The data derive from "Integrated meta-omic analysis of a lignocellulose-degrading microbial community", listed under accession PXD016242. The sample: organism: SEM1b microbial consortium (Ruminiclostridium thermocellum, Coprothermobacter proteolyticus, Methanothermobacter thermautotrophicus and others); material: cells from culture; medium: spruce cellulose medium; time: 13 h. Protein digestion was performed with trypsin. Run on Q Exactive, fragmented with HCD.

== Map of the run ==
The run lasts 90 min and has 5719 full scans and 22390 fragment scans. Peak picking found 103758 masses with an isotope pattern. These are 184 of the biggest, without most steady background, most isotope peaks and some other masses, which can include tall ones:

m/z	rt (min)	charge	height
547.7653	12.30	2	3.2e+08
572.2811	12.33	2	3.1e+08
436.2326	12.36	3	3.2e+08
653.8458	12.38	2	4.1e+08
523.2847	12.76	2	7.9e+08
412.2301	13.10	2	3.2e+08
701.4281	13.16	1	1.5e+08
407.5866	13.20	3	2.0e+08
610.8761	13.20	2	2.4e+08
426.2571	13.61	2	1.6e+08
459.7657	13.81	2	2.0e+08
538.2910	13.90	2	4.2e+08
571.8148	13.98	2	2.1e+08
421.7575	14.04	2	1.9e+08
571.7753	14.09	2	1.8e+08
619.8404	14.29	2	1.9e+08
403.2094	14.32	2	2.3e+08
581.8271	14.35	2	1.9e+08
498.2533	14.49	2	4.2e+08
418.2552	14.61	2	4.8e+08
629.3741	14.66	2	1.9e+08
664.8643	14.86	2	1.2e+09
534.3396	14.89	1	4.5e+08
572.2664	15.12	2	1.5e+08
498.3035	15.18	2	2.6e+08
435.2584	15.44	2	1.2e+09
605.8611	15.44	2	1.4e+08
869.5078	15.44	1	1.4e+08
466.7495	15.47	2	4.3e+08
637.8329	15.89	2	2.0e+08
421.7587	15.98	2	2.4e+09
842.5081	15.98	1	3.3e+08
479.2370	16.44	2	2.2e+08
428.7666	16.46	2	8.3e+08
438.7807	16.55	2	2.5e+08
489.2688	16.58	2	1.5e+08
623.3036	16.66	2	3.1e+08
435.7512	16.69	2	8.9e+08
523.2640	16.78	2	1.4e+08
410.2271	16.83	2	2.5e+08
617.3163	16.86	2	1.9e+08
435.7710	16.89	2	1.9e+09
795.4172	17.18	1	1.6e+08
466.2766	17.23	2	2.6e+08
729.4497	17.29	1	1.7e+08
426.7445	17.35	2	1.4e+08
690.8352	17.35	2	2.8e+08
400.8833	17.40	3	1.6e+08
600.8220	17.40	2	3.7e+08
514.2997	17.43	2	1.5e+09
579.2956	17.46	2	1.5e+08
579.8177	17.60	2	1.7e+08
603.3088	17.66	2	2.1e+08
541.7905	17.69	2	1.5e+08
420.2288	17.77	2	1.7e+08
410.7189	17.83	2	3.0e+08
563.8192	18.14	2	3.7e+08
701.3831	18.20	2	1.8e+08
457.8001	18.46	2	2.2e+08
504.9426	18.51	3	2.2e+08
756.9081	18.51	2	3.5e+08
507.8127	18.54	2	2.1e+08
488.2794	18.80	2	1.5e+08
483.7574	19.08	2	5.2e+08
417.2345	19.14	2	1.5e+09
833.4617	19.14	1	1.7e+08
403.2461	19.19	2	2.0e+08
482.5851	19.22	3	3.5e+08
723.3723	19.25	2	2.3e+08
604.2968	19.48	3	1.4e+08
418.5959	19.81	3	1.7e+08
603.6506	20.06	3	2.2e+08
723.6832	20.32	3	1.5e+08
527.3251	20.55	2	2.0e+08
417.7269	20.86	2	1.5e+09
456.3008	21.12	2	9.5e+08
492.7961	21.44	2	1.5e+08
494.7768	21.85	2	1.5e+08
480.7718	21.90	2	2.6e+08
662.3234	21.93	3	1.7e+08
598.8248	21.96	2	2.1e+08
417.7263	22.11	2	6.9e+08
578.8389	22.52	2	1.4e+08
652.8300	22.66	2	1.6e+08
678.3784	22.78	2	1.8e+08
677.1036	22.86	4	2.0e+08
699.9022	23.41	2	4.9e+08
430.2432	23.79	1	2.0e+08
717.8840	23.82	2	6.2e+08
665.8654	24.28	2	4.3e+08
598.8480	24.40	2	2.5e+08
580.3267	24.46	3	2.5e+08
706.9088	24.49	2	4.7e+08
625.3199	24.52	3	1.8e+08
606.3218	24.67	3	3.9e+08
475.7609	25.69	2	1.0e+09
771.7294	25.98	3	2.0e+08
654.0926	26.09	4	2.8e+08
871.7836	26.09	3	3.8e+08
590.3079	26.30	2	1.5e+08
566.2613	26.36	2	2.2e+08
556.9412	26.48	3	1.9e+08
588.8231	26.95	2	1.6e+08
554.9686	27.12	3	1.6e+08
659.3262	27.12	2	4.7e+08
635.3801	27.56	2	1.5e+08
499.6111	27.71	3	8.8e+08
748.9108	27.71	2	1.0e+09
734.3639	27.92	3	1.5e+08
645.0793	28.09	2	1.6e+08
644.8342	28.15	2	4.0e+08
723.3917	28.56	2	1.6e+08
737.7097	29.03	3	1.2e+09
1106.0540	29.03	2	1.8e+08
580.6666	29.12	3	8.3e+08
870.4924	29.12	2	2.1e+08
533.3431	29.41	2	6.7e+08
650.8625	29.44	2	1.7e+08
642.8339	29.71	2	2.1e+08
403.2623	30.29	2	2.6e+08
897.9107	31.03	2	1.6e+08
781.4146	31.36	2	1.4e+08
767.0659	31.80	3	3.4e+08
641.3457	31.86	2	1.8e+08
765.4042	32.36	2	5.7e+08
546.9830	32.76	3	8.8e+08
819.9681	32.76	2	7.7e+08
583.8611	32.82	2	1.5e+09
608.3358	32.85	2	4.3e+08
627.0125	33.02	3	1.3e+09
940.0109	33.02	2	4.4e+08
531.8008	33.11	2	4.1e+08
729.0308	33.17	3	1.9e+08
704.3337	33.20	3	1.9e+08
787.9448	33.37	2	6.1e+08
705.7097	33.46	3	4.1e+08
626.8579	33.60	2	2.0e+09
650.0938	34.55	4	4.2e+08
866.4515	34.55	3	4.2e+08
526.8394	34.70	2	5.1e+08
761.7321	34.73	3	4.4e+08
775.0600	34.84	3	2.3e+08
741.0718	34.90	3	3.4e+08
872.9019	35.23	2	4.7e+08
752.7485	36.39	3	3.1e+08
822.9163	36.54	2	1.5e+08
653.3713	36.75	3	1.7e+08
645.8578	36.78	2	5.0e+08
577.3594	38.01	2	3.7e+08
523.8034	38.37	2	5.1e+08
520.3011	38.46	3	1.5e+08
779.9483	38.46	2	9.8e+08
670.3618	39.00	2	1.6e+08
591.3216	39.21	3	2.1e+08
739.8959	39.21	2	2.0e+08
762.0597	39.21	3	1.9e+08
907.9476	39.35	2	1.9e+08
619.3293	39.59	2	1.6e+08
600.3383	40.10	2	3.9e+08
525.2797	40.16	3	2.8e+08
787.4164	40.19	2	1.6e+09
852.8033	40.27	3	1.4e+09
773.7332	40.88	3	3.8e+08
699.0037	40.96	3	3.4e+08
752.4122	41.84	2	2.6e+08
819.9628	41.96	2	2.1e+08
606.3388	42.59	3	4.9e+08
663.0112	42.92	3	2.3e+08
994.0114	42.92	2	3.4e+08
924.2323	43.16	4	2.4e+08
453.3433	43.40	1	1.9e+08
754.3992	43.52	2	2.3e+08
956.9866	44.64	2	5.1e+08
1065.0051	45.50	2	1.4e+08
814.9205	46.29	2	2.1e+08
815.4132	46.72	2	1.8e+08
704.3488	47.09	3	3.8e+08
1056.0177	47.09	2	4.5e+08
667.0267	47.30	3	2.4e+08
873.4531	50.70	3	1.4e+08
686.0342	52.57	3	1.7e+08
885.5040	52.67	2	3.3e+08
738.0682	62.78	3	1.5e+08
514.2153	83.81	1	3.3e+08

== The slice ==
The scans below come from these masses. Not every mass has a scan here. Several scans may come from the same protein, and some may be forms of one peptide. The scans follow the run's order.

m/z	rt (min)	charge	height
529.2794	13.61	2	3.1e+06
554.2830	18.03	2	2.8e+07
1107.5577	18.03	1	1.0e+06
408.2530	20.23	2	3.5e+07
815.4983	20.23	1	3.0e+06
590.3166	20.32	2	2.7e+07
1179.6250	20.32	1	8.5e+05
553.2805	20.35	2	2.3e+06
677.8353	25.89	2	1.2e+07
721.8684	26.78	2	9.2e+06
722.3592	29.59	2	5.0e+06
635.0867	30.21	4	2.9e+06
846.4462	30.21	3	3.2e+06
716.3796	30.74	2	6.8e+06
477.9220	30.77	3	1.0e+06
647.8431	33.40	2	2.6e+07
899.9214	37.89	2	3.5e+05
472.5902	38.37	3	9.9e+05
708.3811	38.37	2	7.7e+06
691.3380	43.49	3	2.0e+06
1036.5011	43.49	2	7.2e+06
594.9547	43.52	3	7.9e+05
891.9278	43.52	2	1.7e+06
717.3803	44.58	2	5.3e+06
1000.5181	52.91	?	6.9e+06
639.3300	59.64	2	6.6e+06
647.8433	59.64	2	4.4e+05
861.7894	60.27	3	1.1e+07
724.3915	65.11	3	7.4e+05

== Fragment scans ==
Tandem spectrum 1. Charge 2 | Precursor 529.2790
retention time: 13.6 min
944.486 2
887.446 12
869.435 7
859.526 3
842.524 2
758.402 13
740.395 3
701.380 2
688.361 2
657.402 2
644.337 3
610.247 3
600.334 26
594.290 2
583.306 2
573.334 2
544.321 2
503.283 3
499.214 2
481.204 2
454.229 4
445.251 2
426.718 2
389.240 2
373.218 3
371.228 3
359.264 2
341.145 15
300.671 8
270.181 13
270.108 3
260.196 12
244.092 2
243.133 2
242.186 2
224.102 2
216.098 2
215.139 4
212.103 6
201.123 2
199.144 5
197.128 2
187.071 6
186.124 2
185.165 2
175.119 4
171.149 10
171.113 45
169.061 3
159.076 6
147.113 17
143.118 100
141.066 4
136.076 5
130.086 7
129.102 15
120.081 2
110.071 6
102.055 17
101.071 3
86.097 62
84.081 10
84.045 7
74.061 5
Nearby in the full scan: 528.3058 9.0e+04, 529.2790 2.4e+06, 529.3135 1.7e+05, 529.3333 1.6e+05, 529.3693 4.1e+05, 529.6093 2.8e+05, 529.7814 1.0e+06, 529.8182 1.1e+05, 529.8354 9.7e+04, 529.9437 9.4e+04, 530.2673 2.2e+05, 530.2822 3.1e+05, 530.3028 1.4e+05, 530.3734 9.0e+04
Peptide: GLEGTPNEIK (99%)
From: F420-0:Gamma-glutamyl ligase (SAMN05660923_02131, A0A1H3ATD7, Tepidimicrobium xylanilyticum)
Assignments: 74.061 = Imm-T; 84.045 = Imm-E-H2O; 84.081 = Imm-K-NH3; 86.097 = Imm-L/I; 102.055 = Imm-E; 129.102 = y1-H2O; 130.086 = y1-NH3; 141.066 = int GT-H2O; 143.118 = a2; 147.113 = y1; 159.076 = int GT; 169.061 = int EG-H2O; 171.113 = b2; 187.071 = int EG; 212.103 = int PN; 215.139 = int LE-CO; 216.098 = int NE-CO; 242.186 = y2-H2O; 243.133 = int LE; 244.092 = int NE; 260.196 = y2; 300.671 = y5++; 341.145 = int PNE; 371.228 = y3-H2O; 389.240 = y3; 454.229 = int PNEI; 503.283 = y4; 583.306 = y5-NH3; 600.334 = y5; 701.380 = y6; 740.395 = y7-H2O; 758.402 = y7; 869.435 = y8-H2O; 887.446 = y8

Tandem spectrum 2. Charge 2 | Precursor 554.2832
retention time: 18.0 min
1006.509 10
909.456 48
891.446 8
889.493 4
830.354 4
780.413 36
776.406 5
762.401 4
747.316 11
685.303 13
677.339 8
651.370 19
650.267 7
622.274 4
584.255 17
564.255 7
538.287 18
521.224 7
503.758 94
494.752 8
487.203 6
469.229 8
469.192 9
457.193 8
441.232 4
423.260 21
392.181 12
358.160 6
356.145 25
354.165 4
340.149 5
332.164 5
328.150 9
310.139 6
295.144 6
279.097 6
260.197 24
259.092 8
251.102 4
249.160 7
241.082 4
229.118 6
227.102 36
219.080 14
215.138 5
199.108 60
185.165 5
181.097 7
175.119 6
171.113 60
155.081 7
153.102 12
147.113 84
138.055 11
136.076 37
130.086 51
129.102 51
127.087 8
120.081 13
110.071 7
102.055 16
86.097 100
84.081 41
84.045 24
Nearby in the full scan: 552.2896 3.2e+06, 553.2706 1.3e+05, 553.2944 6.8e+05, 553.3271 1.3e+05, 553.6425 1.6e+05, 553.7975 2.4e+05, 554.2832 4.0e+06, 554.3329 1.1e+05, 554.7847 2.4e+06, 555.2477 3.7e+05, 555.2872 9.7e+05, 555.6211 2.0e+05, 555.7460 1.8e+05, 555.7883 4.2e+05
Peptide: TPEEIDYIK (99%)
From: Proline dipeptidase (COPRO5265_0773, B5Y8M3, Coprothermobacter proteolyticus)
Assignments: 84.045 = Imm-E-H2O; 84.081 = Imm-K-NH3; 86.097 = Imm-L/I; 102.055 = Imm-E; 129.102 = y1-H2O; 130.086 = y1-NH3; 136.076 = Imm-Y; 147.113 = y1; 171.113 = a2; 181.097 = b2-H2O; 199.108 = b2; 227.102 = int PE; 229.118 = int ID; 241.082 = int EE-H2O; 251.102 = int DY-CO; 259.092 = int EE; 260.197 = y2; 279.097 = int DY; 310.139 = b3-H2O; 328.150 = b3; 340.149 = int EID-H2O; 356.145 = int PEE; 358.160 = int EID; 392.181 = int IDY; 423.260 = y3; 457.193 = b4; 469.229 = int PEEI; 487.203 = int EEID; 494.752 = y8-H2O++; 503.758 = y8++; 521.224 = int EIDY; 538.287 = y4; 584.255 = int PEEID; 651.370 = y5; 685.303 = b6; 747.316 = int PEEIDY; 762.401 = y6-H2O; 780.413 = y6; 830.354 = b7-H2O; 891.446 = y7-H2O; 909.456 = y7; 1006.509 = y8

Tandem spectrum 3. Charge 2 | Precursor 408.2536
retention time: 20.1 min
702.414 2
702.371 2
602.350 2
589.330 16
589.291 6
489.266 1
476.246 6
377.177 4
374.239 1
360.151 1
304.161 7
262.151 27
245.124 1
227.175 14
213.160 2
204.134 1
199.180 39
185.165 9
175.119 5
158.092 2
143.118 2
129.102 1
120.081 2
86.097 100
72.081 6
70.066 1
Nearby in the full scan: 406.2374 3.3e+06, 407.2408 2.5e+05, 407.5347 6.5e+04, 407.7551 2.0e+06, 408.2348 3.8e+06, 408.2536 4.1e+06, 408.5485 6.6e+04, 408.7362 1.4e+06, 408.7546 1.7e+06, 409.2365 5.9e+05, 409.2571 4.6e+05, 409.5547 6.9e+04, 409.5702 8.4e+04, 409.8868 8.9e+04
Peptide: LLLVDSR (99%)
From: Proline dipeptidase (COPRO5265_0773, B5Y8M3, Coprothermobacter proteolyticus)
Assignments: 72.081 = Imm-V; 86.097 = Imm-L/I; 158.092 = y1-NH3; 175.119 = y1; 185.165 = int LV-CO; 199.180 = a2; 213.160 = int LV; 227.175 = b2; 245.124 = y2-NH3; 262.151 = y2; 360.151 = y3-NH3; 377.177 = y3; 476.246 = y4; 589.330 = y5; 702.414 = y6

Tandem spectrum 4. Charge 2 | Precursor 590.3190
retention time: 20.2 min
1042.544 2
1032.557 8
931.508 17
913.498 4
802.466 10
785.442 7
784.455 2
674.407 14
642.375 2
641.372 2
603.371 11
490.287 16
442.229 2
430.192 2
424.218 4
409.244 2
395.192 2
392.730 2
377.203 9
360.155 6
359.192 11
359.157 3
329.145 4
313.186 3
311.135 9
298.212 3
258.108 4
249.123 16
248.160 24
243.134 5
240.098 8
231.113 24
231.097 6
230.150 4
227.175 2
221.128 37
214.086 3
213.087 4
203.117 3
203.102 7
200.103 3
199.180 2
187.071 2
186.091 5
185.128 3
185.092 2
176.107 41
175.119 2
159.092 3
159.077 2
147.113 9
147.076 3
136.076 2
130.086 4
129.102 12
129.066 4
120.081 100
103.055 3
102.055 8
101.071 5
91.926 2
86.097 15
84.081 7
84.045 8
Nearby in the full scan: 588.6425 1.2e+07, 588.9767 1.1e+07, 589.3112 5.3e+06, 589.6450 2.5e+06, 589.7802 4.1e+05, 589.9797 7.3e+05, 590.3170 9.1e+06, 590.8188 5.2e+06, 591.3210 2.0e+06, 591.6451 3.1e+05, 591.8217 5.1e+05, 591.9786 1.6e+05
Peptide: FTEQALLETK (99%)
From: Proline dipeptidase (COPRO5265_0773, B5Y8M3, Coprothermobacter proteolyticus)
Assignments: 84.045 = Imm-E-H2O; 84.081 = Imm-K-NH3; 86.097 = Imm-L/I; 101.071 = Imm-Q; 102.055 = Imm-E; 120.081 = Imm-F; 129.102 = y1-H2O; 130.086 = y1-NH3; 147.113 = y1; 185.128 = int AL; 199.180 = int LL-CO; 200.103 = int QA; 203.102 = int TE-CO; 213.087 = int TE-H2O; 221.128 = a2; 227.175 = int LL; 230.150 = y2-H2O; 231.097 = int TE; 231.113 = b2-H2O; 240.098 = int EQ-H2O; 243.134 = int LE; 248.160 = y2; 249.123 = b2; 258.108 = int EQ; 298.212 = int ALL; 311.135 = int EQA-H2O; 313.186 = int QAL; 329.145 = int EQA; 359.157 = int TEQ; 359.192 = y3-H2O; 360.155 = b3-H2O; 377.203 = y3; 392.730 = y7-H2O++; 430.192 = int TEQA; 442.229 = int EQAL; 490.287 = y4; 603.371 = y5; 674.407 = y6; 784.455 = y7-H2O; 785.442 = y7-NH3; 802.466 = y7; 913.498 = y8-H2O; 931.508 = y8; 1032.557 = y9

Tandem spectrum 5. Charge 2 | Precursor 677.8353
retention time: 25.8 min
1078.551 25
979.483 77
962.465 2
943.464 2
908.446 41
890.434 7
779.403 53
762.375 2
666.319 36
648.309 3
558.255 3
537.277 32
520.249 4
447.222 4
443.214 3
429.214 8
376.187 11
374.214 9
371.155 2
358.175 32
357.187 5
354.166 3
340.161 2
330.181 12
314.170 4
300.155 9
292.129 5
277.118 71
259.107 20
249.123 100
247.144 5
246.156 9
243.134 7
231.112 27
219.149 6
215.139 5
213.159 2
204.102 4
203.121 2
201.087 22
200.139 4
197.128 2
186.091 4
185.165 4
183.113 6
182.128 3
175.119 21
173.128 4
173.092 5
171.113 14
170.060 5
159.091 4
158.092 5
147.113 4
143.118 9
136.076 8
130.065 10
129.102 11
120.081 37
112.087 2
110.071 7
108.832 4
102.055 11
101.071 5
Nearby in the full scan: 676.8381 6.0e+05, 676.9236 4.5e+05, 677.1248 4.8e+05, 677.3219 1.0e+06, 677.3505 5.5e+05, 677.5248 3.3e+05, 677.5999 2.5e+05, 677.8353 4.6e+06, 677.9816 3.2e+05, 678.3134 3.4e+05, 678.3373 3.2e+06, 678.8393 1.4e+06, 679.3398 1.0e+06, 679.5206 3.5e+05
Peptide: EFVAELEYQAR (99%)
From: Proline dipeptidase (COPRO5265_0773, B5Y8M3, Coprothermobacter proteolyticus)
Assignments: 101.071 = Imm-Q; 102.055 = a1; 112.087 = Imm-R-NH3; 120.081 = Imm-F; 136.076 = Imm-Y; 143.118 = int VA-CO; 158.092 = y1-NH3; 171.113 = int VA; 173.092 = int AE-CO; 175.119 = y1; 201.087 = int AE; 215.139 = int EL-CO; 219.149 = int FV-CO; 243.134 = int EL; 246.156 = y2; 247.144 = int FV; 249.123 = a2; 259.107 = b2-H2O; 277.118 = b2; 292.129 = int YQ; 300.155 = int VAE; 314.170 = int AEL; 357.187 = y3-NH3; 358.175 = b3-H2O; 374.214 = y3; 376.187 = b3; 429.214 = b4-H2O; 443.214 = int AELE; 447.222 = b4; 520.249 = y4-NH3; 537.277 = y4; 558.255 = b5-H2O; 648.309 = y5-H2O; 666.319 = y5; 762.375 = y6-NH3; 779.403 = y6; 890.434 = y7-H2O; 908.446 = y7; 962.465 = y8-NH3; 979.483 = y8; 1078.551 = y9

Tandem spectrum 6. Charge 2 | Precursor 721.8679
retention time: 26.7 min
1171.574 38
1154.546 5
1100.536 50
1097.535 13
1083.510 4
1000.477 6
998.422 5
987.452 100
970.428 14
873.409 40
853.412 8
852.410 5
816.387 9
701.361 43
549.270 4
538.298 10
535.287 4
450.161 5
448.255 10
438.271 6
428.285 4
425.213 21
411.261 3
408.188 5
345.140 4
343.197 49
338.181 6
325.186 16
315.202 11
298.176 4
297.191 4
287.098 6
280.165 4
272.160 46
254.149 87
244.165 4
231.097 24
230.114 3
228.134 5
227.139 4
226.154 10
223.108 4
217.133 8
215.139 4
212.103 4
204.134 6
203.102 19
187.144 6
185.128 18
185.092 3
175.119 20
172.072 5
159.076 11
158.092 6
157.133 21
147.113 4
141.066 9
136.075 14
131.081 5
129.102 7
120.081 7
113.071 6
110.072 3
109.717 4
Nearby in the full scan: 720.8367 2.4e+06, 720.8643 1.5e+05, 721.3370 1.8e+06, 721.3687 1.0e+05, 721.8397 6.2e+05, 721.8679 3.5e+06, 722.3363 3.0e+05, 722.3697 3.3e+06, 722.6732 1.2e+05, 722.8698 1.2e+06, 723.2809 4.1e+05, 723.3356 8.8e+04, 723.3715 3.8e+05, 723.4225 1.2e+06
Peptide: GTIAINGDYISYR (99%)
From: Proline dipeptidase (COPRO5265_0773, B5Y8M3, Coprothermobacter proteolyticus)
Assignments: 131.081 = a2; 136.075 = Imm-Y; 141.066 = b2-H2O; 157.133 = int IA-CO; 158.092 = y1-NH3; 159.076 = b2; 172.072 = int NG; 175.119 = y1; 185.128 = int IA; 187.144 = int TI-CO; 215.139 = int TI; 228.134 = int IN; 244.165 = a3; 254.149 = b3-H2O; 272.160 = b3; 287.098 = int NGD; 315.202 = a4; 325.186 = b4-H2O; 338.181 = y2; 343.197 = b4; 408.188 = y3-NH3; 425.213 = y3; 438.271 = b5-H2O; 450.161 = int NGDY; 538.298 = y4; 701.361 = y5; 816.387 = y6; 873.409 = y7; 970.428 = y8-NH3; 987.452 = y8; 1083.510 = y9-NH3; 1100.536 = y9; 1154.546 = y10-NH3; 1171.574 = y10

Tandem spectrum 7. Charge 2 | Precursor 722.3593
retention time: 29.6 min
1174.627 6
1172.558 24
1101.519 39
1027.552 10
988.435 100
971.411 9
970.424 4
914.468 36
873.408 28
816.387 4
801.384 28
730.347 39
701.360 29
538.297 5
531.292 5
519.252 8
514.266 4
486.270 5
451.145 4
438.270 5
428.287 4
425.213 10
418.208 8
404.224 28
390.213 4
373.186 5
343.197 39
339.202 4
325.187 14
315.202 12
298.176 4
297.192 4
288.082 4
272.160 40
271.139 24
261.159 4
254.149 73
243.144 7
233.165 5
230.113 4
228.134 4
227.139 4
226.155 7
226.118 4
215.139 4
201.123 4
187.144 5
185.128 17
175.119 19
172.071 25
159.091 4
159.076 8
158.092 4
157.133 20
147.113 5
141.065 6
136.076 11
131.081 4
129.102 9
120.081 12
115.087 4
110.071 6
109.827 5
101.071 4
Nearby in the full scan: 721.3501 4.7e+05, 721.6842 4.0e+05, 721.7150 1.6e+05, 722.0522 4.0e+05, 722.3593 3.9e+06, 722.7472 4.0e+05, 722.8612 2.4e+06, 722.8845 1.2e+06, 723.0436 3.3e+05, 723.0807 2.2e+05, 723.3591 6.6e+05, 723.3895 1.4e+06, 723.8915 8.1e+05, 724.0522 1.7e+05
Relative to scan 6, the neutral mass is about 0.98 Da heavier. The peaks in common include scan 6's b3, b4, y1, y3, y4, y5, y6 and y7. Shifted by that mass: that scan's y8 to 988.435, y9 to 1101.519, y10 to 1172.558.
Peptide: GTIAIN(deam)GDYISYR (99%)
From: Proline dipeptidase (COPRO5265_0773, B5Y8M3, Coprothermobacter proteolyticus)
Assignments: 131.081 = a2; 136.076 = Imm-Y; 141.065 = b2-H2O; 157.133 = int IA-CO; 158.092 = y1-NH3; 159.076 = b2; 175.119 = y1; 185.128 = int IA; 187.144 = int TI-CO; 201.123 = int IS; 215.139 = int TI; 254.149 = b3-H2O; 272.160 = b3; 288.082 = int N(deam)GD; 315.202 = a4; 325.187 = b4-H2O; 343.197 = b4; 425.213 = y3; 438.270 = b5-H2O; 451.145 = int N(deam)GDY; 538.297 = y4; 701.360 = y5; 816.387 = y6; 873.408 = y7; 970.424 = y8-H2O; 971.411 = y8-NH3; 988.435 = y8; 1101.519 = y9; 1172.558 = y10

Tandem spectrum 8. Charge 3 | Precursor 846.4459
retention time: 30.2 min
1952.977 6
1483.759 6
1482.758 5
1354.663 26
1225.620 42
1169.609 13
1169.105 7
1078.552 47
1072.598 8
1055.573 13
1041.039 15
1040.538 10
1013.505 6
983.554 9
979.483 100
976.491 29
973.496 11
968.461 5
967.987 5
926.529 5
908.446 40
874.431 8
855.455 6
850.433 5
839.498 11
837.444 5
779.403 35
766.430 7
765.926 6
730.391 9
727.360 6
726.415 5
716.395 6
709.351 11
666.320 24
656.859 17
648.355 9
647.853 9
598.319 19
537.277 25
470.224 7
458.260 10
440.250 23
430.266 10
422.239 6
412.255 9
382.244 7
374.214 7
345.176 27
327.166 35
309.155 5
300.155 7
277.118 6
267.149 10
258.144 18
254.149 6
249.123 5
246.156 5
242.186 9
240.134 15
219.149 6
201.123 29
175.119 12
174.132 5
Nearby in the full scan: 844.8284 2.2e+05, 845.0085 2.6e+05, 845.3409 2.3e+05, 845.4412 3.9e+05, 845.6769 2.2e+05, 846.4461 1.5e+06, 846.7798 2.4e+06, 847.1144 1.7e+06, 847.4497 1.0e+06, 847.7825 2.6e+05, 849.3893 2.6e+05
Compared with scan 5, the neutral mass is about 1182.66 Da heavier. Recurring here: that scan's y2, y3, y4, y5, y6, y7, y8 and y9.
Peptide: SLGSIKPGVSEKEFVAELEYQAR (99%)
From: Proline dipeptidase (COPRO5265_0773, B5Y8M3, Coprothermobacter proteolyticus)
Assignments: 175.119 = y1; 201.123 = b2; 240.134 = b3-H2O; 242.186 = int IK; 246.156 = y2; 249.123 = int EF-CO; 254.149 = int PGV; 258.144 = b3; 277.118 = int EF; 300.155 = int VAE; 327.166 = b4-H2O; 345.176 = b4; 374.214 = y3; 382.244 = int KPGV; 430.266 = a5; 440.250 = b5-H2O; 458.260 = b5; 470.224 = int PGVSE; 537.277 = y4; 598.319 = int PGVSEK; 647.853 = b13-H2O++; 648.355 = b13-H2O++ M+1; 656.859 = b13++; 666.320 = y5; 730.391 = b14++; 779.403 = y6; 839.498 = b9; 908.446 = y7; 926.529 = b10; 976.491 = y17++; 979.483 = y8; 1040.538 = y18++; 1041.039 = y18++ M+1; 1055.573 = b11; 1078.552 = y9; 1169.105 = y21++; 1169.609 = y21++ M+1; 1225.620 = y10; 1354.663 = y11; 1482.758 = y12; 1483.759 = y12 M+1

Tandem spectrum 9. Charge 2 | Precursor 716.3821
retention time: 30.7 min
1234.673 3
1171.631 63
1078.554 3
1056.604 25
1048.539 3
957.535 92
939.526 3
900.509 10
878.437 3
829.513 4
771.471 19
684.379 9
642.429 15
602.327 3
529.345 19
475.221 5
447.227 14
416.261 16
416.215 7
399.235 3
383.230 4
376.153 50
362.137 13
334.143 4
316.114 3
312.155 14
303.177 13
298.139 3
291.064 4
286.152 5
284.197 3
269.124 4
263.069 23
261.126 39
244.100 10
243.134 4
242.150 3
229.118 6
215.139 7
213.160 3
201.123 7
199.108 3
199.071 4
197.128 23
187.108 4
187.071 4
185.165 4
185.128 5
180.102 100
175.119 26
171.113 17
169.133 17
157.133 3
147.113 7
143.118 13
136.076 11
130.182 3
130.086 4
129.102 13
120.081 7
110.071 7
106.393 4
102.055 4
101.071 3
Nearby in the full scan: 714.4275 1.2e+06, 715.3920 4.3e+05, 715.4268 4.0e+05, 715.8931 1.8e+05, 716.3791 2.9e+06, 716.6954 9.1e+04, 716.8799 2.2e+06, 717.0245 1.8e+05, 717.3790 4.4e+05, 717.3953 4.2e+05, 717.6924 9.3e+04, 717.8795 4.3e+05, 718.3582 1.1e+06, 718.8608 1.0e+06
Peptide: LM(ox)DVGEEILLQR (99%)
From: Proline dipeptidase (COPRO5265_0773, B5Y8M3, Coprothermobacter proteolyticus)
Assignments: 101.071 = Imm-Q; 102.055 = Imm-E; 175.119 = y1; 187.071 = int GE; 197.128 = b2-CH4SO; 215.139 = int EI-CO; 242.150 = int LQ; 243.134 = int EI; 261.126 = b2; 263.069 = int M(ox)D; 286.152 = y2-NH3; 303.177 = y2; 312.155 = b3-CH4SO; 316.114 = int GEE; 362.137 = int M(ox)DV; 376.153 = b3; 399.235 = y3-NH3; 416.261 = y3; 447.227 = a4; 475.221 = b4; 529.345 = y4; 642.429 = y5; 684.379 = precursor-CH4SO++; 771.471 = y6; 900.509 = y7; 939.526 = y8-H2O; 957.535 = y8; 1056.604 = y9; 1171.631 = y10

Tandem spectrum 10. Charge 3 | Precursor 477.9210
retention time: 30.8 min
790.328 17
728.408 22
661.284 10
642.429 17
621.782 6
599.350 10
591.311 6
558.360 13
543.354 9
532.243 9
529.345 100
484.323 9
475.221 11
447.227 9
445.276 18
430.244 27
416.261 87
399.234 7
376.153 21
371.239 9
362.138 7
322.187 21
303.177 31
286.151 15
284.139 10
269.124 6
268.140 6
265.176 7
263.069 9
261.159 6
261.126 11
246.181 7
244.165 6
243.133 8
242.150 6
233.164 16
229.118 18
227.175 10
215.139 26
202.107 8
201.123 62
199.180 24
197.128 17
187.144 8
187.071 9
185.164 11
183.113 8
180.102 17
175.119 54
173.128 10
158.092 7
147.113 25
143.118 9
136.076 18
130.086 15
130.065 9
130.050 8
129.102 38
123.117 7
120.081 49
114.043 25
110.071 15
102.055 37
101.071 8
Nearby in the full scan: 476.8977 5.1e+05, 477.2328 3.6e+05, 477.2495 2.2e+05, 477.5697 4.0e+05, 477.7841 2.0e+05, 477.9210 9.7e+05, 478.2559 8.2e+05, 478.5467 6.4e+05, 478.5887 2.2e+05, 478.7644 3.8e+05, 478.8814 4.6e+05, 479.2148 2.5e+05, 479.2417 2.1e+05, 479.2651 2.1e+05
Same neutral mass as scan 9, in a different charge state and at about the same time. Recurring here: that scan's b2, b3, b4, y1, y2, y3, y4 and y5.
Peptide: LM(ox)DVGEEILLQR (99%)
From: Proline dipeptidase (COPRO5265_0773, B5Y8M3, Coprothermobacter proteolyticus)
Assignments: 101.071 = Imm-Q; 102.055 = Imm-E; 158.092 = y1-NH3; 175.119 = y1; 197.128 = b2-CH4SO; 261.126 = b2; 265.176 = y4++; 286.151 = y2-NH3; 303.177 = y2; 362.138 = int M(ox)DV; 376.153 = b3; 399.234 = y3-NH3; 416.261 = y3; 447.227 = a4; 475.221 = b4; 529.345 = y4; 532.243 = b5; 642.429 = y5; 661.284 = b6; 790.328 = b7

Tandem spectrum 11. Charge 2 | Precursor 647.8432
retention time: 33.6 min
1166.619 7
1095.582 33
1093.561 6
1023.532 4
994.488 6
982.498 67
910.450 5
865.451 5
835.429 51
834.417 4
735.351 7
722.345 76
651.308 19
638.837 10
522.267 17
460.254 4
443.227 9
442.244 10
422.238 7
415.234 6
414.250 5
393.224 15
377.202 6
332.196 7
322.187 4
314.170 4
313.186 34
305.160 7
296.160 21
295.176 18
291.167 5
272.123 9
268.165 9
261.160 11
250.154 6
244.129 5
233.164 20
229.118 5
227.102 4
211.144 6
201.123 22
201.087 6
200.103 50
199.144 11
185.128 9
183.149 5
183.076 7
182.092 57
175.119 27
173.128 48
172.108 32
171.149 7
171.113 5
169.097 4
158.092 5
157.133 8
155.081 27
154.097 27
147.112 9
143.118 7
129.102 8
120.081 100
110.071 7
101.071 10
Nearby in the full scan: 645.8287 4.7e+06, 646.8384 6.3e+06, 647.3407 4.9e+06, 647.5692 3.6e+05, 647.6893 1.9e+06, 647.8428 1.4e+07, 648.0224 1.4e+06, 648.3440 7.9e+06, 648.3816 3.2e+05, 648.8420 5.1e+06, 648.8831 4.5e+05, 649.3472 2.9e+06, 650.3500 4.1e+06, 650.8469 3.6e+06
Peptide: QAIFIAEEAFR (99%)
From: Proline dipeptidase (COPRO5265_0773, B5Y8M3, Coprothermobacter proteolyticus)
Assignments: 101.071 = a1; 120.081 = Imm-F; 157.133 = int AI-CO; 158.092 = y1-NH3; 172.108 = a2; 175.119 = y1; 182.092 = b2-H2O; 183.076 = b2-NH3; 185.128 = int AI; 200.103 = b2; 201.087 = int AE; 233.164 = int IF-CO; 261.160 = int IF; 295.176 = b3-H2O; 296.160 = b3-NH3; 305.160 = y2-NH3; 313.186 = b3; 314.170 = int IAE; 322.187 = y2; 332.196 = int AIF; 393.224 = y3; 442.244 = b4-H2O; 443.227 = b4-NH3; 460.254 = b4; 522.267 = y4; 638.837 = precursor-H2O++; 651.308 = y5; 722.345 = y6; 835.429 = y7; 982.498 = y8; 1095.582 = y9; 1166.619 = y10

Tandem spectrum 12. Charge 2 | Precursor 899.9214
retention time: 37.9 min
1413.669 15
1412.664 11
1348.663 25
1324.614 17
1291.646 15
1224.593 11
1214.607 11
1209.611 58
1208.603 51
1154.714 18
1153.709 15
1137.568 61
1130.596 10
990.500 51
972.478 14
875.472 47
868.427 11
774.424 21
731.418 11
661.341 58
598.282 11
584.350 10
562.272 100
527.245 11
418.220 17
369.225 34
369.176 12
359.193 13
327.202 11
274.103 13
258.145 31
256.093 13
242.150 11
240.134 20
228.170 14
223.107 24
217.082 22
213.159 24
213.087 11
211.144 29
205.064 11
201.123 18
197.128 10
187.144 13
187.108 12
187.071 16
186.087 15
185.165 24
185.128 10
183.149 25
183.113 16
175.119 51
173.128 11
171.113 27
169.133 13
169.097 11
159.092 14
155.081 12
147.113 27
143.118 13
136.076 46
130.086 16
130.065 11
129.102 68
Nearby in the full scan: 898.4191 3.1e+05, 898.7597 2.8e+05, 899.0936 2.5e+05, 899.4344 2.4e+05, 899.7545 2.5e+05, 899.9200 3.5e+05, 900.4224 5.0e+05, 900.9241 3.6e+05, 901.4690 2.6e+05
Peptide: LGSEGM(ox)AFDTIVGSGWR (99%)
From: Proline dipeptidase (COPRO5265_0773, B5Y8M3, Coprothermobacter proteolyticus)
Assignments: 143.118 = a2; 159.092 = Imm-W; 171.113 = b2; 175.119 = y1; 185.165 = int IV-CO; 187.071 = int EG; 205.064 = int GM(ox); 213.159 = int IV; 217.082 = int SE; 240.134 = b3-H2O; 256.093 = int GSE-H2O; 258.145 = b3; 274.103 = int GSE; 369.176 = b4-H2O; 418.220 = y3; 527.245 = b6-CH4SO; 562.272 = y5; 598.282 = b7-CH4SO; 661.341 = y6; 774.424 = y7; 875.472 = y8; 990.500 = y9; 1137.568 = y10; 1208.603 = y11; 1209.611 = y11 M+1; 1291.646 = y12-CH4SO; 1348.663 = y13-CH4SO; 1412.664 = y13; 1413.669 = y13 M+1

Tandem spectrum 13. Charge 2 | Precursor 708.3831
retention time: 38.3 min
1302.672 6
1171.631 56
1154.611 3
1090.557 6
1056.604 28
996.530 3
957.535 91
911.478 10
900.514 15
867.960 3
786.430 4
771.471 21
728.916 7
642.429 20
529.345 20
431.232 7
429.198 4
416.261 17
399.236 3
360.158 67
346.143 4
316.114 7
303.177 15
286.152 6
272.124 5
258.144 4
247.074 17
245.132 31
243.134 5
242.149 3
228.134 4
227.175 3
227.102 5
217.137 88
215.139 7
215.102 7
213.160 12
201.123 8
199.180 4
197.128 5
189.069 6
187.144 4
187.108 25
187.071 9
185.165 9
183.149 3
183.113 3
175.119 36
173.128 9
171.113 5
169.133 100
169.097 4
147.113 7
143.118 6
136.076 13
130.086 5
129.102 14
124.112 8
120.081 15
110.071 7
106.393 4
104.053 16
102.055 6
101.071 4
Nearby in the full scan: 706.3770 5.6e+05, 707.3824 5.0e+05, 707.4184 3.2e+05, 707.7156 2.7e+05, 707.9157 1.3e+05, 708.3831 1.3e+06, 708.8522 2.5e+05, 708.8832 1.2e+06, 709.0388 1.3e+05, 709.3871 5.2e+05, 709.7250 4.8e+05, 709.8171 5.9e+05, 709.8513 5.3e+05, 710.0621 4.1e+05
Against scan 10, the neutral mass is about 15.99 Da lighter. The peaks in common include that scan's y1, y2, y3, y4 and y5. Moved by the same mass: that scan's b2 to 245.132, b3 to 360.158.
Peptide: LMDVGEEILLQR (99%)
From: Proline dipeptidase (COPRO5265_0773, B5Y8M3, Coprothermobacter proteolyticus)
Assignments: 101.071 = Imm-Q; 102.055 = Imm-E; 104.053 = Imm-M; 175.119 = y1; 187.071 = int GE; 187.108 = int DV-CO; 199.180 = int IL-CO; 215.102 = int DV; 215.139 = int EI-CO; 217.137 = a2; 227.175 = int IL; 242.149 = int LQ; 243.134 = int EI; 245.132 = b2; 247.074 = int MD; 272.124 = int DVG; 286.152 = y2-NH3; 303.177 = y2; 316.114 = int GEE; 346.143 = int MDV; 360.158 = b3; 399.236 = y3-NH3; 416.261 = y3; 429.198 = int GEEI; 529.345 = y4; 642.429 = y5; 771.471 = y6; 900.514 = y7; 957.535 = y8; 1056.604 = y9; 1154.611 = y10-NH3; 1171.631 = y10; 1302.672 = y11

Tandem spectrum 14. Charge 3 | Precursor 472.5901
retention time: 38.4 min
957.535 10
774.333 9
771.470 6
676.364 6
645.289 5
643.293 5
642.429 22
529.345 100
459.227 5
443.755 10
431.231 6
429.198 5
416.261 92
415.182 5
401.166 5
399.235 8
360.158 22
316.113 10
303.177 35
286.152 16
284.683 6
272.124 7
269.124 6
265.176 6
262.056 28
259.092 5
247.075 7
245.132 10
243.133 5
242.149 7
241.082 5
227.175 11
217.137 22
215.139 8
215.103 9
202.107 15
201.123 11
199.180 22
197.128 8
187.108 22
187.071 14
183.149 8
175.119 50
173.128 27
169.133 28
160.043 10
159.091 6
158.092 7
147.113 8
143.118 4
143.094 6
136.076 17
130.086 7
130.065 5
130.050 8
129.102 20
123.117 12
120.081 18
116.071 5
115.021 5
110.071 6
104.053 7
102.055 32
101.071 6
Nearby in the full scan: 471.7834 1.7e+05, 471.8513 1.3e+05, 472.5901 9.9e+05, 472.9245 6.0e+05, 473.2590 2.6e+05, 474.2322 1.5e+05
The same neutral mass as scan 13, in a different charge state and at about the same time. Shared peaks include scan 13's b3, y1, y2, y3, y4, y5, y6 and y8.
Peptide: LMDVGEEILLQR (99%)
From: Proline dipeptidase (COPRO5265_0773, B5Y8M3, Coprothermobacter proteolyticus)
Assignments: 101.071 = Imm-Q; 102.055 = Imm-E; 104.053 = Imm-M; 158.092 = y1-NH3; 175.119 = y1; 187.071 = int GE; 187.108 = int DV-CO; 199.180 = int IL-CO; 215.103 = int DV; 215.139 = int EI-CO; 217.137 = a2; 227.175 = int IL; 241.082 = int EE-H2O; 242.149 = int LQ; 243.133 = int EI; 245.132 = b2; 247.075 = int MD; 259.092 = int EE; 265.176 = y4++; 272.124 = int DVG; 286.152 = y2-NH3; 303.177 = y2; 316.113 = int GEE; 360.158 = b3; 399.235 = y3-NH3; 401.166 = int DVGE; 415.182 = int VGEE; 416.261 = y3; 429.198 = int GEEI; 431.231 = a4; 459.227 = b4; 529.345 = y4; 642.429 = y5; 645.289 = b6; 771.470 = y6; 774.333 = b7; 957.535 = y8

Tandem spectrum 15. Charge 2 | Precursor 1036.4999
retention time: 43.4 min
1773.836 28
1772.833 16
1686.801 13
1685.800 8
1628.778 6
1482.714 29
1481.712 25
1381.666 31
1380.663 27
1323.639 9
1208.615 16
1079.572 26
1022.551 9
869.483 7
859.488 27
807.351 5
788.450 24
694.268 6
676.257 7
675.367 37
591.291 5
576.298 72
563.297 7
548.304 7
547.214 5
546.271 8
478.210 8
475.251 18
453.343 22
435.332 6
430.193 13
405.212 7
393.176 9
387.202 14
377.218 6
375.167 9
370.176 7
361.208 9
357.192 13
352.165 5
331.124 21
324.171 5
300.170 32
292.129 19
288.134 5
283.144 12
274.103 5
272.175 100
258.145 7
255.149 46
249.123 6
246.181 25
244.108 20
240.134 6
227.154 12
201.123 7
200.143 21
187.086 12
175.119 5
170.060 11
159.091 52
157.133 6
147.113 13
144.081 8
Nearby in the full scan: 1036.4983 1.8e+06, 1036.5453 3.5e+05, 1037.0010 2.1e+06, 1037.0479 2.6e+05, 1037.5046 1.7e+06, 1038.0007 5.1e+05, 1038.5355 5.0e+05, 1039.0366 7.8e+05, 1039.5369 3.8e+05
Peptide: WLSGFTGDEGYALVTNDVK (99%)
From: Proline dipeptidase (COPRO5265_0773, B5Y8M3, Coprothermobacter proteolyticus)
Assignments: 147.113 = y1; 159.091 = Imm-W; 201.123 = int LS; 240.134 = int LSG-H2O; 246.181 = y2; 249.123 = int FT; 258.145 = int LSG; 272.175 = a2; 274.103 = int TGD; 292.129 = int SGF; 300.170 = b2; 331.124 = int TND; 361.208 = y3; 387.202 = b3; 393.176 = int SGFT; 405.212 = int LSGF; 430.193 = int VTND; 475.251 = y4; 563.297 = a5; 576.298 = y5; 591.291 = b5; 675.367 = y6; 788.450 = y7; 859.488 = y8; 1022.551 = y9; 1079.572 = y10; 1208.615 = y11; 1323.639 = y12; 1380.663 = y13; 1381.666 = y13 M+1; 1481.712 = y14; 1482.714 = y14 M+1; 1628.778 = y15; 1685.800 = y16; 1686.801 = y16 M+1; 1772.833 = y17; 1773.836 = y17 M+1

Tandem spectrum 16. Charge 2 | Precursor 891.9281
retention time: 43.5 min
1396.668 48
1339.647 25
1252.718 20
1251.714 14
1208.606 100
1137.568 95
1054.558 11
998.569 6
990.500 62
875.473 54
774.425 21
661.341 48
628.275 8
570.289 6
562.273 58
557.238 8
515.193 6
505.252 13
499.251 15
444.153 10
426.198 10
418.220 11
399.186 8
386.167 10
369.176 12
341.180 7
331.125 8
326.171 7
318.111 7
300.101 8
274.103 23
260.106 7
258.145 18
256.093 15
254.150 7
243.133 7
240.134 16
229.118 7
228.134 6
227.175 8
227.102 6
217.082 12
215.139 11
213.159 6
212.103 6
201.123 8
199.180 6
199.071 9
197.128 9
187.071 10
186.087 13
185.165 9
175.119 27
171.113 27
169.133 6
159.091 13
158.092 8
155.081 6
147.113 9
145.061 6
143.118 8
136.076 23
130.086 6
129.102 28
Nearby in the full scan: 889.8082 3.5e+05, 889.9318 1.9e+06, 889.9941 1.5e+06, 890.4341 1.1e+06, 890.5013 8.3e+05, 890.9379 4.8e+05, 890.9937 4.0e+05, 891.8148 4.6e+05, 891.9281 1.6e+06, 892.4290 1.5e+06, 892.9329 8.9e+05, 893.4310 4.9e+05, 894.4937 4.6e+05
Against scan 12, the neutral mass is about 15.99 Da lighter. Shared peaks include scan 12's y3, y5, y6, y7, y8, y9, y10 and y11. Shifted by that mass: scan 12's y13 to 1396.668.
Peptide: LGSEGMAFDTIVGSGWR (99%)
From: Proline dipeptidase (COPRO5265_0773, B5Y8M3, Coprothermobacter proteolyticus)
Assignments: 143.118 = a2; 145.061 = int GS; 158.092 = y1-NH3; 159.091 = Imm-W; 171.113 = b2; 175.119 = y1; 185.165 = int IV-CO; 187.071 = int EG; 197.128 = int TI-H2O; 199.071 = int SE-H2O; 213.159 = int IV; 215.139 = int TI; 217.082 = int SE; 240.134 = b3-H2O; 256.093 = int GSE-H2O; 258.145 = b3; 260.106 = int GMA; 274.103 = int GSE; 300.101 = int EGM-H2O; 318.111 = int EGM; 331.125 = int GSEG; 369.176 = b4-H2O; 418.220 = y3; 426.198 = b5-H2O; 505.252 = y4; 557.238 = b6-H2O; 562.273 = y5; 628.275 = b7-H2O; 661.341 = y6; 774.425 = y7; 875.473 = y8; 990.500 = y9; 1137.568 = y10; 1208.606 = y11; 1339.647 = y12; 1396.668 = y13

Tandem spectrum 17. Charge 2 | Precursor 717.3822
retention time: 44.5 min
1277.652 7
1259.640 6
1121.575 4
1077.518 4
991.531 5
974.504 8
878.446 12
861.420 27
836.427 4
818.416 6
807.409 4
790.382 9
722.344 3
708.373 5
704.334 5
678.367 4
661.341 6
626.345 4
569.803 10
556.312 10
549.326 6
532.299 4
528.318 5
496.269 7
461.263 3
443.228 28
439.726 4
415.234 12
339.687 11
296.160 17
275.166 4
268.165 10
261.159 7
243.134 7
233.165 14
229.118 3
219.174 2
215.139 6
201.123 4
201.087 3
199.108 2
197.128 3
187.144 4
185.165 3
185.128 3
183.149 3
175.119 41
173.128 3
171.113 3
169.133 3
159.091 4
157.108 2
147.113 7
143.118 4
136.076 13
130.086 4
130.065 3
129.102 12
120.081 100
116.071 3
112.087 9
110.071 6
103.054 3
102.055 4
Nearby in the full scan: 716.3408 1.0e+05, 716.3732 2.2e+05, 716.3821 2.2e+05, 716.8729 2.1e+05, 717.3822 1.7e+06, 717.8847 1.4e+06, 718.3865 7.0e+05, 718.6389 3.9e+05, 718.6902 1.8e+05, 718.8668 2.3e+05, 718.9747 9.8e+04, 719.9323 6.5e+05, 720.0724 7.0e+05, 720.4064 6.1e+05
Peptide: (pyro)-QAIFIAEEAFRR (99%)
From: Proline dipeptidase (COPRO5265_0773, B5Y8M3, Coprothermobacter proteolyticus)
Assignments: 102.055 = Imm-E; 112.087 = Imm-R-NH3; 120.081 = Imm-F; 157.108 = y1-H2O; 175.119 = y1; 185.128 = int AI; 201.087 = int AE; 233.165 = int IF-CO; 261.159 = int IF; 268.165 = a3; 296.160 = b3; 415.234 = a4; 439.726 = y7++; 443.228 = b4; 461.263 = y3-NH3; 496.269 = y8++; 528.318 = a5; 532.299 = y4-NH3; 549.326 = y4; 556.312 = b5; 569.803 = y9++; 626.345 = y10++; 661.341 = y5-NH3; 678.367 = y5; 708.373 = precursor-H2O++; 790.382 = y6-NH3; 807.409 = y6; 861.420 = y7-NH3; 878.446 = y7; 974.504 = y8-NH3; 991.531 = y8; 1121.575 = y9-NH3; 1259.640 = b11

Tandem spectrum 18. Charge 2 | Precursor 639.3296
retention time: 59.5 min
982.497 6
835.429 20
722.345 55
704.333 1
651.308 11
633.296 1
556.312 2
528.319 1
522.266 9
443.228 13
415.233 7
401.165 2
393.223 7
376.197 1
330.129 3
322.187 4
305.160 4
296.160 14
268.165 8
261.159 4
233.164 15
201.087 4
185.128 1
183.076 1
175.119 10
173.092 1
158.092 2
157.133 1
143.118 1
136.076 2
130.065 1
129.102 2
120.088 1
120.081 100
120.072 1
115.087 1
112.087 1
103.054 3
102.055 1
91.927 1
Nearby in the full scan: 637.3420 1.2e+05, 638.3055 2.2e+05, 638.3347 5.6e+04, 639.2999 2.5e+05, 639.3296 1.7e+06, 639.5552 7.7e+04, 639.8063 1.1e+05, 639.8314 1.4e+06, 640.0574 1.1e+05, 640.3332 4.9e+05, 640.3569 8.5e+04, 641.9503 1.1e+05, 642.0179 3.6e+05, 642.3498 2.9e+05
Compared with scan 11, the neutral mass is about 17.03 Da lighter. The peaks in common include that scan's y1, y2, y3, y4, y5, y6, y7 and y8. Shifted by that mass: scan 11's b2 to 183.076, b3 to 296.160, b4 to 443.228.
Peptide: (pyro)-QAIFIAEEAFR (99%)
From: Proline dipeptidase (COPRO5265_0773, B5Y8M3, Coprothermobacter proteolyticus)
Assignments: 102.055 = Imm-E; 112.087 = Imm-R-NH3; 120.081 = Imm-F; 157.133 = int AI-CO; 158.092 = y1-NH3; 173.092 = int AE-CO; 175.119 = y1; 183.076 = b2; 185.128 = int AI; 201.087 = int AE; 233.164 = int IF-CO; 261.159 = int IF; 268.165 = a3; 296.160 = b3; 305.160 = y2-NH3; 322.187 = y2; 330.129 = int AEE; 376.197 = y3-NH3; 393.223 = y3; 401.165 = int AEEA; 415.233 = a4; 443.228 = b4; 522.266 = y4; 528.319 = a5; 556.312 = b5; 633.296 = y5-H2O; 651.308 = y5; 704.333 = y6-H2O; 722.345 = y6; 835.429 = y7; 982.497 = y8

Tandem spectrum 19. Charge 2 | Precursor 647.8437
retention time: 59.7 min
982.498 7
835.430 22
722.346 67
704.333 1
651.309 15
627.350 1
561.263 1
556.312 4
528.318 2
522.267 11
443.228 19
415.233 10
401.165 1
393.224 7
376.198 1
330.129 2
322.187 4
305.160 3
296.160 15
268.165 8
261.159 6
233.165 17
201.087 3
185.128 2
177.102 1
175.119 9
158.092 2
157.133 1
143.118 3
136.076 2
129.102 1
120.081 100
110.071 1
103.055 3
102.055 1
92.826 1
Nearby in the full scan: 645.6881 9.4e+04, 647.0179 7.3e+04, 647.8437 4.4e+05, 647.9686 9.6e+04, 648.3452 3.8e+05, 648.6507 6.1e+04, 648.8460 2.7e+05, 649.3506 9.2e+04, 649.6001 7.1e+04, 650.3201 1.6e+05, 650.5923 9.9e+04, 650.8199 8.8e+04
Same precursor as scan 11, but 26 min later. The peaks in common include that scan's y1, y2, y3, y4, y5, y6, y7 and y8.
Peptide: QAIFIAEEAFR (99%)
From: Proline dipeptidase (COPRO5265_0773, B5Y8M3, Coprothermobacter proteolyticus)
Assignments: 102.055 = Imm-E; 120.081 = Imm-F; 157.133 = int AI-CO; 158.092 = y1-NH3; 175.119 = y1; 185.128 = int AI; 201.087 = int AE; 233.165 = int IF-CO; 261.159 = int IF; 296.160 = b3-NH3; 305.160 = y2-NH3; 322.187 = y2; 330.129 = int AEE; 376.198 = y3-NH3; 393.224 = y3; 401.165 = int AEEA; 443.228 = b4-NH3; 522.267 = y4; 556.312 = b5-NH3; 627.350 = b6-NH3; 651.309 = y5; 704.333 = y6-H2O; 722.346 = y6; 835.430 = y7; 982.498 = y8

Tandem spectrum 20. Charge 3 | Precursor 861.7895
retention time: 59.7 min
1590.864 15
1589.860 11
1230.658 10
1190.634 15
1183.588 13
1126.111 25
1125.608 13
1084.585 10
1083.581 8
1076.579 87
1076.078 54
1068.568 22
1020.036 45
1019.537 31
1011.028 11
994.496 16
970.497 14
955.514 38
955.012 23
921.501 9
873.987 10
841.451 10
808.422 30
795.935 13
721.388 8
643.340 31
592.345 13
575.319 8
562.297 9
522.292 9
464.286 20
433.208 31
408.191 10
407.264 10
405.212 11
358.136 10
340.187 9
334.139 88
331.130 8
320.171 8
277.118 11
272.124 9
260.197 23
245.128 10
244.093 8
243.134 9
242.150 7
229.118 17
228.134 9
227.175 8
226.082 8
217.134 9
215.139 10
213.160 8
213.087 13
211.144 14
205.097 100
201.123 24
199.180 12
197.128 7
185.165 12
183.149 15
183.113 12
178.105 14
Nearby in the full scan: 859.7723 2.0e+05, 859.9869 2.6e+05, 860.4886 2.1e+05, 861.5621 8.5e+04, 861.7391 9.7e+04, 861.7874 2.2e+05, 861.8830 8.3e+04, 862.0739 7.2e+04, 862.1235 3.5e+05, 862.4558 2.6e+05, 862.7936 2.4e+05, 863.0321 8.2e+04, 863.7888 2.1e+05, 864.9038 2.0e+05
Peptide: GFEVIEYRPPLVDFLSEQGFLK (99%)
From: Proline dipeptidase (COPRO5265_0773, B5Y8M3, Coprothermobacter proteolyticus)
Assignments: 183.113 = int LS-H2O; 183.149 = int PL-CO; 185.165 = int VI-CO; 201.123 = int LS; 205.097 = b2; 211.144 = int PL; 213.160 = int VI; 215.139 = int IE-CO; 229.118 = int EV; 243.134 = int IE; 260.197 = y2; 277.118 = int FE; 320.171 = int YR; 334.139 = b3; 405.212 = a4; 407.264 = y3; 433.208 = b4; 464.286 = y4; 522.292 = int PPLVD; 562.297 = int IEYR; 575.319 = y5-NH3; 592.345 = y5; 721.388 = y6; 808.422 = y7; 921.501 = y8; 955.012 = y16++; 955.514 = y16++ M+1; 994.496 = b8; 1011.028 = y17-NH3++; 1019.537 = y17++; 1020.036 = y17++ M+1; 1068.568 = y9; 1076.078 = y18++; 1076.579 = y18++ M+1; 1125.608 = y19++; 1126.111 = y19++ M+1; 1183.588 = y10; 1589.860 = y14; 1590.864 = y14 M+1

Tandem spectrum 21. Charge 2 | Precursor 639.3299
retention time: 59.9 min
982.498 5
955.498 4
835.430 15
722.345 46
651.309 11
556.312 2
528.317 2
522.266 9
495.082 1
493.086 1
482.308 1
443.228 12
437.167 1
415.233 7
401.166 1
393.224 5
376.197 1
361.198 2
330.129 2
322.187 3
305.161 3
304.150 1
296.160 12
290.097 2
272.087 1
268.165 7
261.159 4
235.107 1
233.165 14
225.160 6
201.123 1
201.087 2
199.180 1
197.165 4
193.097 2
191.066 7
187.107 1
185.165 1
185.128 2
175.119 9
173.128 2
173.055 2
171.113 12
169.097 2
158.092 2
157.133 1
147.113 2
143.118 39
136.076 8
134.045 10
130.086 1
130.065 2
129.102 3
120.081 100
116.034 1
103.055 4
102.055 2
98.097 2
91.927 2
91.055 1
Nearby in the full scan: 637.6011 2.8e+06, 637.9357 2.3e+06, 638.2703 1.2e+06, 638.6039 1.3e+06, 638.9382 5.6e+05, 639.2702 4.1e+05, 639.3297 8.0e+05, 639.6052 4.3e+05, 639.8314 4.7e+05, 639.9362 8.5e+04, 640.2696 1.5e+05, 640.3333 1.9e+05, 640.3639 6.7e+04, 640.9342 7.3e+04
The same precursor as scan 18 and at about the same time. Recurring here: that scan's y1, y2, y3, y4, y5, y6, y7 and y8.
Peptide: (pyro)-QAIFIAEEAFR (99%)
From: Proline dipeptidase (COPRO5265_0773, B5Y8M3, Coprothermobacter proteolyticus)
Assignments: 102.055 = Imm-E; 120.081 = Imm-F; 157.133 = int AI-CO; 158.092 = y1-NH3; 175.119 = y1; 185.128 = int AI; 201.087 = int AE; 233.165 = int IF-CO; 261.159 = int IF; 268.165 = a3; 296.160 = b3; 305.161 = y2-NH3; 322.187 = y2; 330.129 = int AEE; 376.197 = y3-NH3; 393.224 = y3; 401.166 = int AEEA; 415.233 = a4; 443.228 = b4; 522.266 = y4; 528.317 = a5; 556.312 = b5; 651.309 = y5; 722.345 = y6; 835.430 = y7; 982.498 = y8

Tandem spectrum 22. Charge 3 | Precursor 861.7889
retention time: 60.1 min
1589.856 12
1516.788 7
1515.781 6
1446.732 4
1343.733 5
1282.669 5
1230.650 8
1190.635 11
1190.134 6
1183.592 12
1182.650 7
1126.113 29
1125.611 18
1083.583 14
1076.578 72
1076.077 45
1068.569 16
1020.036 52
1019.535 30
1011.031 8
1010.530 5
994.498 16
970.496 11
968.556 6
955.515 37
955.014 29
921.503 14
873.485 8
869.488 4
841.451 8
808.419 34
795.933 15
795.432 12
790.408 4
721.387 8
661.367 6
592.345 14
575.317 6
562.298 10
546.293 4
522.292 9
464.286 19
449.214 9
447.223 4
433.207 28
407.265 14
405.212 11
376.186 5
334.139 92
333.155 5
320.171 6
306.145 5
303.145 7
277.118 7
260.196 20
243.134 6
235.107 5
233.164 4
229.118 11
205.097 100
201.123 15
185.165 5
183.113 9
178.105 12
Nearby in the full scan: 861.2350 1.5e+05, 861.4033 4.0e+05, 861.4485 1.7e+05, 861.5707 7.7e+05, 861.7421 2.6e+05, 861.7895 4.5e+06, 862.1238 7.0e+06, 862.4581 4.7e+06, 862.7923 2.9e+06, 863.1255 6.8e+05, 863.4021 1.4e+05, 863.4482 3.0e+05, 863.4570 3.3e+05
The same precursor as scan 20 and at about the same time. The peaks in common include scan 20's y8, y9, y10, y14, y16++, y17++, y18++ and y19++.
Peptide: GFEVIEYRPPLVDFLSEQGFLK (99%)
From: Proline dipeptidase (COPRO5265_0773, B5Y8M3, Coprothermobacter proteolyticus)
Assignments: 183.113 = int LS-H2O; 201.123 = int LS; 205.097 = b2; 229.118 = int EV; 243.134 = int IE; 260.196 = y2; 277.118 = int FE; 306.145 = a3; 320.171 = int YR; 333.155 = int QGF; 334.139 = b3; 376.186 = int FEV; 405.212 = a4; 407.265 = y3; 433.207 = b4; 449.214 = int EYR; 464.286 = y4; 522.292 = int PPLVD; 546.293 = b5; 562.298 = int IEYR; 575.317 = y5-NH3; 592.345 = y5; 721.387 = y6; 790.408 = y7-H2O; 795.432 = y14++; 795.933 = y14++ M+1; 808.419 = y7; 873.485 = y15++; 921.503 = y8; 955.014 = y16++; 955.515 = y16++ M+1; 994.498 = b8; 1010.530 = y17-H2O++; 1011.031 = y17-NH3++; 1019.535 = y17++; 1020.036 = y17++ M+1; 1068.569 = y9; 1076.077 = y18++; 1076.578 = y18++ M+1; 1125.611 = y19++; 1126.113 = y19++ M+1; 1183.592 = y10; 1190.134 = y20++; 1190.635 = y20++ M+1; 1282.669 = y11; 1515.781 = b13; 1516.788 = b13 M+1; 1589.856 = y14

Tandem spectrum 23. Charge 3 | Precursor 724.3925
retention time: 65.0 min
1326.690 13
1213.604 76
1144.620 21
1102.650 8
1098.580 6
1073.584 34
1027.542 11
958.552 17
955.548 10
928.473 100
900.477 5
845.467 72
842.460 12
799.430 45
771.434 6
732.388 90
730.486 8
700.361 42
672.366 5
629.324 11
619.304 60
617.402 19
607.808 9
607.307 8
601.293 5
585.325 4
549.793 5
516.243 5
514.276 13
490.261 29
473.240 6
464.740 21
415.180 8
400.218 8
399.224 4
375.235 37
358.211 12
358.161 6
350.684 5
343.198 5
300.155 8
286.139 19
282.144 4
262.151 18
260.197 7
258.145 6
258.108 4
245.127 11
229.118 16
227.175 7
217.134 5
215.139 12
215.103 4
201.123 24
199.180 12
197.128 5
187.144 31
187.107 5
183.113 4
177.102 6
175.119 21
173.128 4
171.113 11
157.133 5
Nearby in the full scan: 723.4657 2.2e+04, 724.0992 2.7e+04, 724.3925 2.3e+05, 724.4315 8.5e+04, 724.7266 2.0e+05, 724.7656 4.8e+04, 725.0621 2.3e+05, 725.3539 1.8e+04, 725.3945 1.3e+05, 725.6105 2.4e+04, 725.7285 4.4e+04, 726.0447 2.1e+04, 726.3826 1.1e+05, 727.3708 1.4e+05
Peptide: TREELAVEVADILLEDLSR (99%)
From: Carbon monoxide dehydrogenase (Cthe_2801, A3DJ71, Acetivibrio thermocellus)
Assignments: 171.113 = int AV; 173.128 = int LS-CO; 175.119 = y1; 183.113 = int LS-H2O; 199.180 = int IL-CO; 201.123 = int LS; 227.175 = int IL; 229.118 = int VE; 245.127 = y2-NH3; 262.151 = y2; 282.144 = int AVE-H2O; 286.139 = int VAD; 300.155 = int AVE; 350.684 = b6++; 358.161 = int LED; 358.211 = y3-NH3; 375.235 = y3; 399.224 = int AVEV; 400.218 = b7++; 415.180 = int EVAD; 464.740 = b8++; 473.240 = y4-NH3; 490.261 = y4; 514.276 = b9++; 516.243 = b4; 549.793 = b10++; 601.293 = y5-H2O; 607.307 = b11++; 607.808 = b11++ M+1; 619.304 = y5; 629.324 = b5; 672.366 = a6; 700.361 = b6; 732.388 = y6; 771.434 = a7; 799.430 = b7; 845.467 = y7; 900.477 = a8; 928.473 = b8; 958.552 = y8; 1027.542 = b9; 1073.584 = y9; 1098.580 = b10; 1144.620 = y10; 1213.604 = b11; 1326.690 = b12

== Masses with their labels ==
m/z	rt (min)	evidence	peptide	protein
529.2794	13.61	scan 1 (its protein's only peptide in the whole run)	GLEGTPNEIK	F420-0:Gamma-glutamyl ligase (A0A1H3ATD7) (rests on one peptide)
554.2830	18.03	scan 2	TPEEIDYIK	Proline dipeptidase (B5Y8M3)
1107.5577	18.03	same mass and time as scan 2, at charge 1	TPEEIDYIK	Proline dipeptidase (B5Y8M3)
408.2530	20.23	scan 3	LLLVDSR	Proline dipeptidase (B5Y8M3)
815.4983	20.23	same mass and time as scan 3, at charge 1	LLLVDSR	Proline dipeptidase (B5Y8M3)
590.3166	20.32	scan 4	FTEQALLETK	Proline dipeptidase (B5Y8M3)
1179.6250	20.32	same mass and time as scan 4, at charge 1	FTEQALLETK	Proline dipeptidase (B5Y8M3)
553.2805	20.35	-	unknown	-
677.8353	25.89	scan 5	EFVAELEYQAR	Proline dipeptidase (B5Y8M3)
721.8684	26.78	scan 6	GTIAINGDYISYR	Proline dipeptidase (B5Y8M3)
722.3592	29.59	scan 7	GTIAIN(deam)GDYISYR	Proline dipeptidase (B5Y8M3)
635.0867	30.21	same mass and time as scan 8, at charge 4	SLGSIKPGVSEKEFVAELEYQAR	Proline dipeptidase (B5Y8M3)
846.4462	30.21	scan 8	SLGSIKPGVSEKEFVAELEYQAR	Proline dipeptidase (B5Y8M3)
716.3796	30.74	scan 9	LM(ox)DVGEEILLQR	Proline dipeptidase (B5Y8M3)
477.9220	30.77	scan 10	LM(ox)DVGEEILLQR	Proline dipeptidase (B5Y8M3)
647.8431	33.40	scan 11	QAIFIAEEAFR	Proline dipeptidase (B5Y8M3)
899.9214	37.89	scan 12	LGSEGM(ox)AFDTIVGSGWR	Proline dipeptidase (B5Y8M3)
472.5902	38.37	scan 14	LMDVGEEILLQR	Proline dipeptidase (B5Y8M3)
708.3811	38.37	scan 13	LMDVGEEILLQR	Proline dipeptidase (B5Y8M3)
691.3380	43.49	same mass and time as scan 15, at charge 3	WLSGFTGDEGYALVTNDVK	Proline dipeptidase (B5Y8M3)
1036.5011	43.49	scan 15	WLSGFTGDEGYALVTNDVK	Proline dipeptidase (B5Y8M3)
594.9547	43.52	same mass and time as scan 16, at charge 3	LGSEGMAFDTIVGSGWR	Proline dipeptidase (B5Y8M3)
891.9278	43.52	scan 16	LGSEGMAFDTIVGSGWR	Proline dipeptidase (B5Y8M3)
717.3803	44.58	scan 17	(pyro)-QAIFIAEEAFRR	Proline dipeptidase (B5Y8M3)
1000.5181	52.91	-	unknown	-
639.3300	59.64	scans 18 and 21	(pyro)-QAIFIAEEAFR	Proline dipeptidase (B5Y8M3)
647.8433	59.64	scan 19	QAIFIAEEAFR	Proline dipeptidase (B5Y8M3)
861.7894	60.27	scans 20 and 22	GFEVIEYRPPLVDFLSEQGFLK	Proline dipeptidase (B5Y8M3)
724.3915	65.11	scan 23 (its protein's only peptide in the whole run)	TREELAVEVADILLEDLSR	Carbon monoxide dehydrogenase (A3DJ71) (rests on one peptide)

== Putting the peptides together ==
- Scans 2, 3, 4, 5, 6, 7, 8, 9, 10, 11, 12, 13, 14, 15, 16, 17, 18, 19, 20, 21 and 22: 12 peptides of Proline dipeptidase (COPRO5265_0773, B5Y8M3, Coprothermobacter proteolyticus). These scans cover residues 26-96, 108-119, 123-166 and 168-184 of its 345 residues.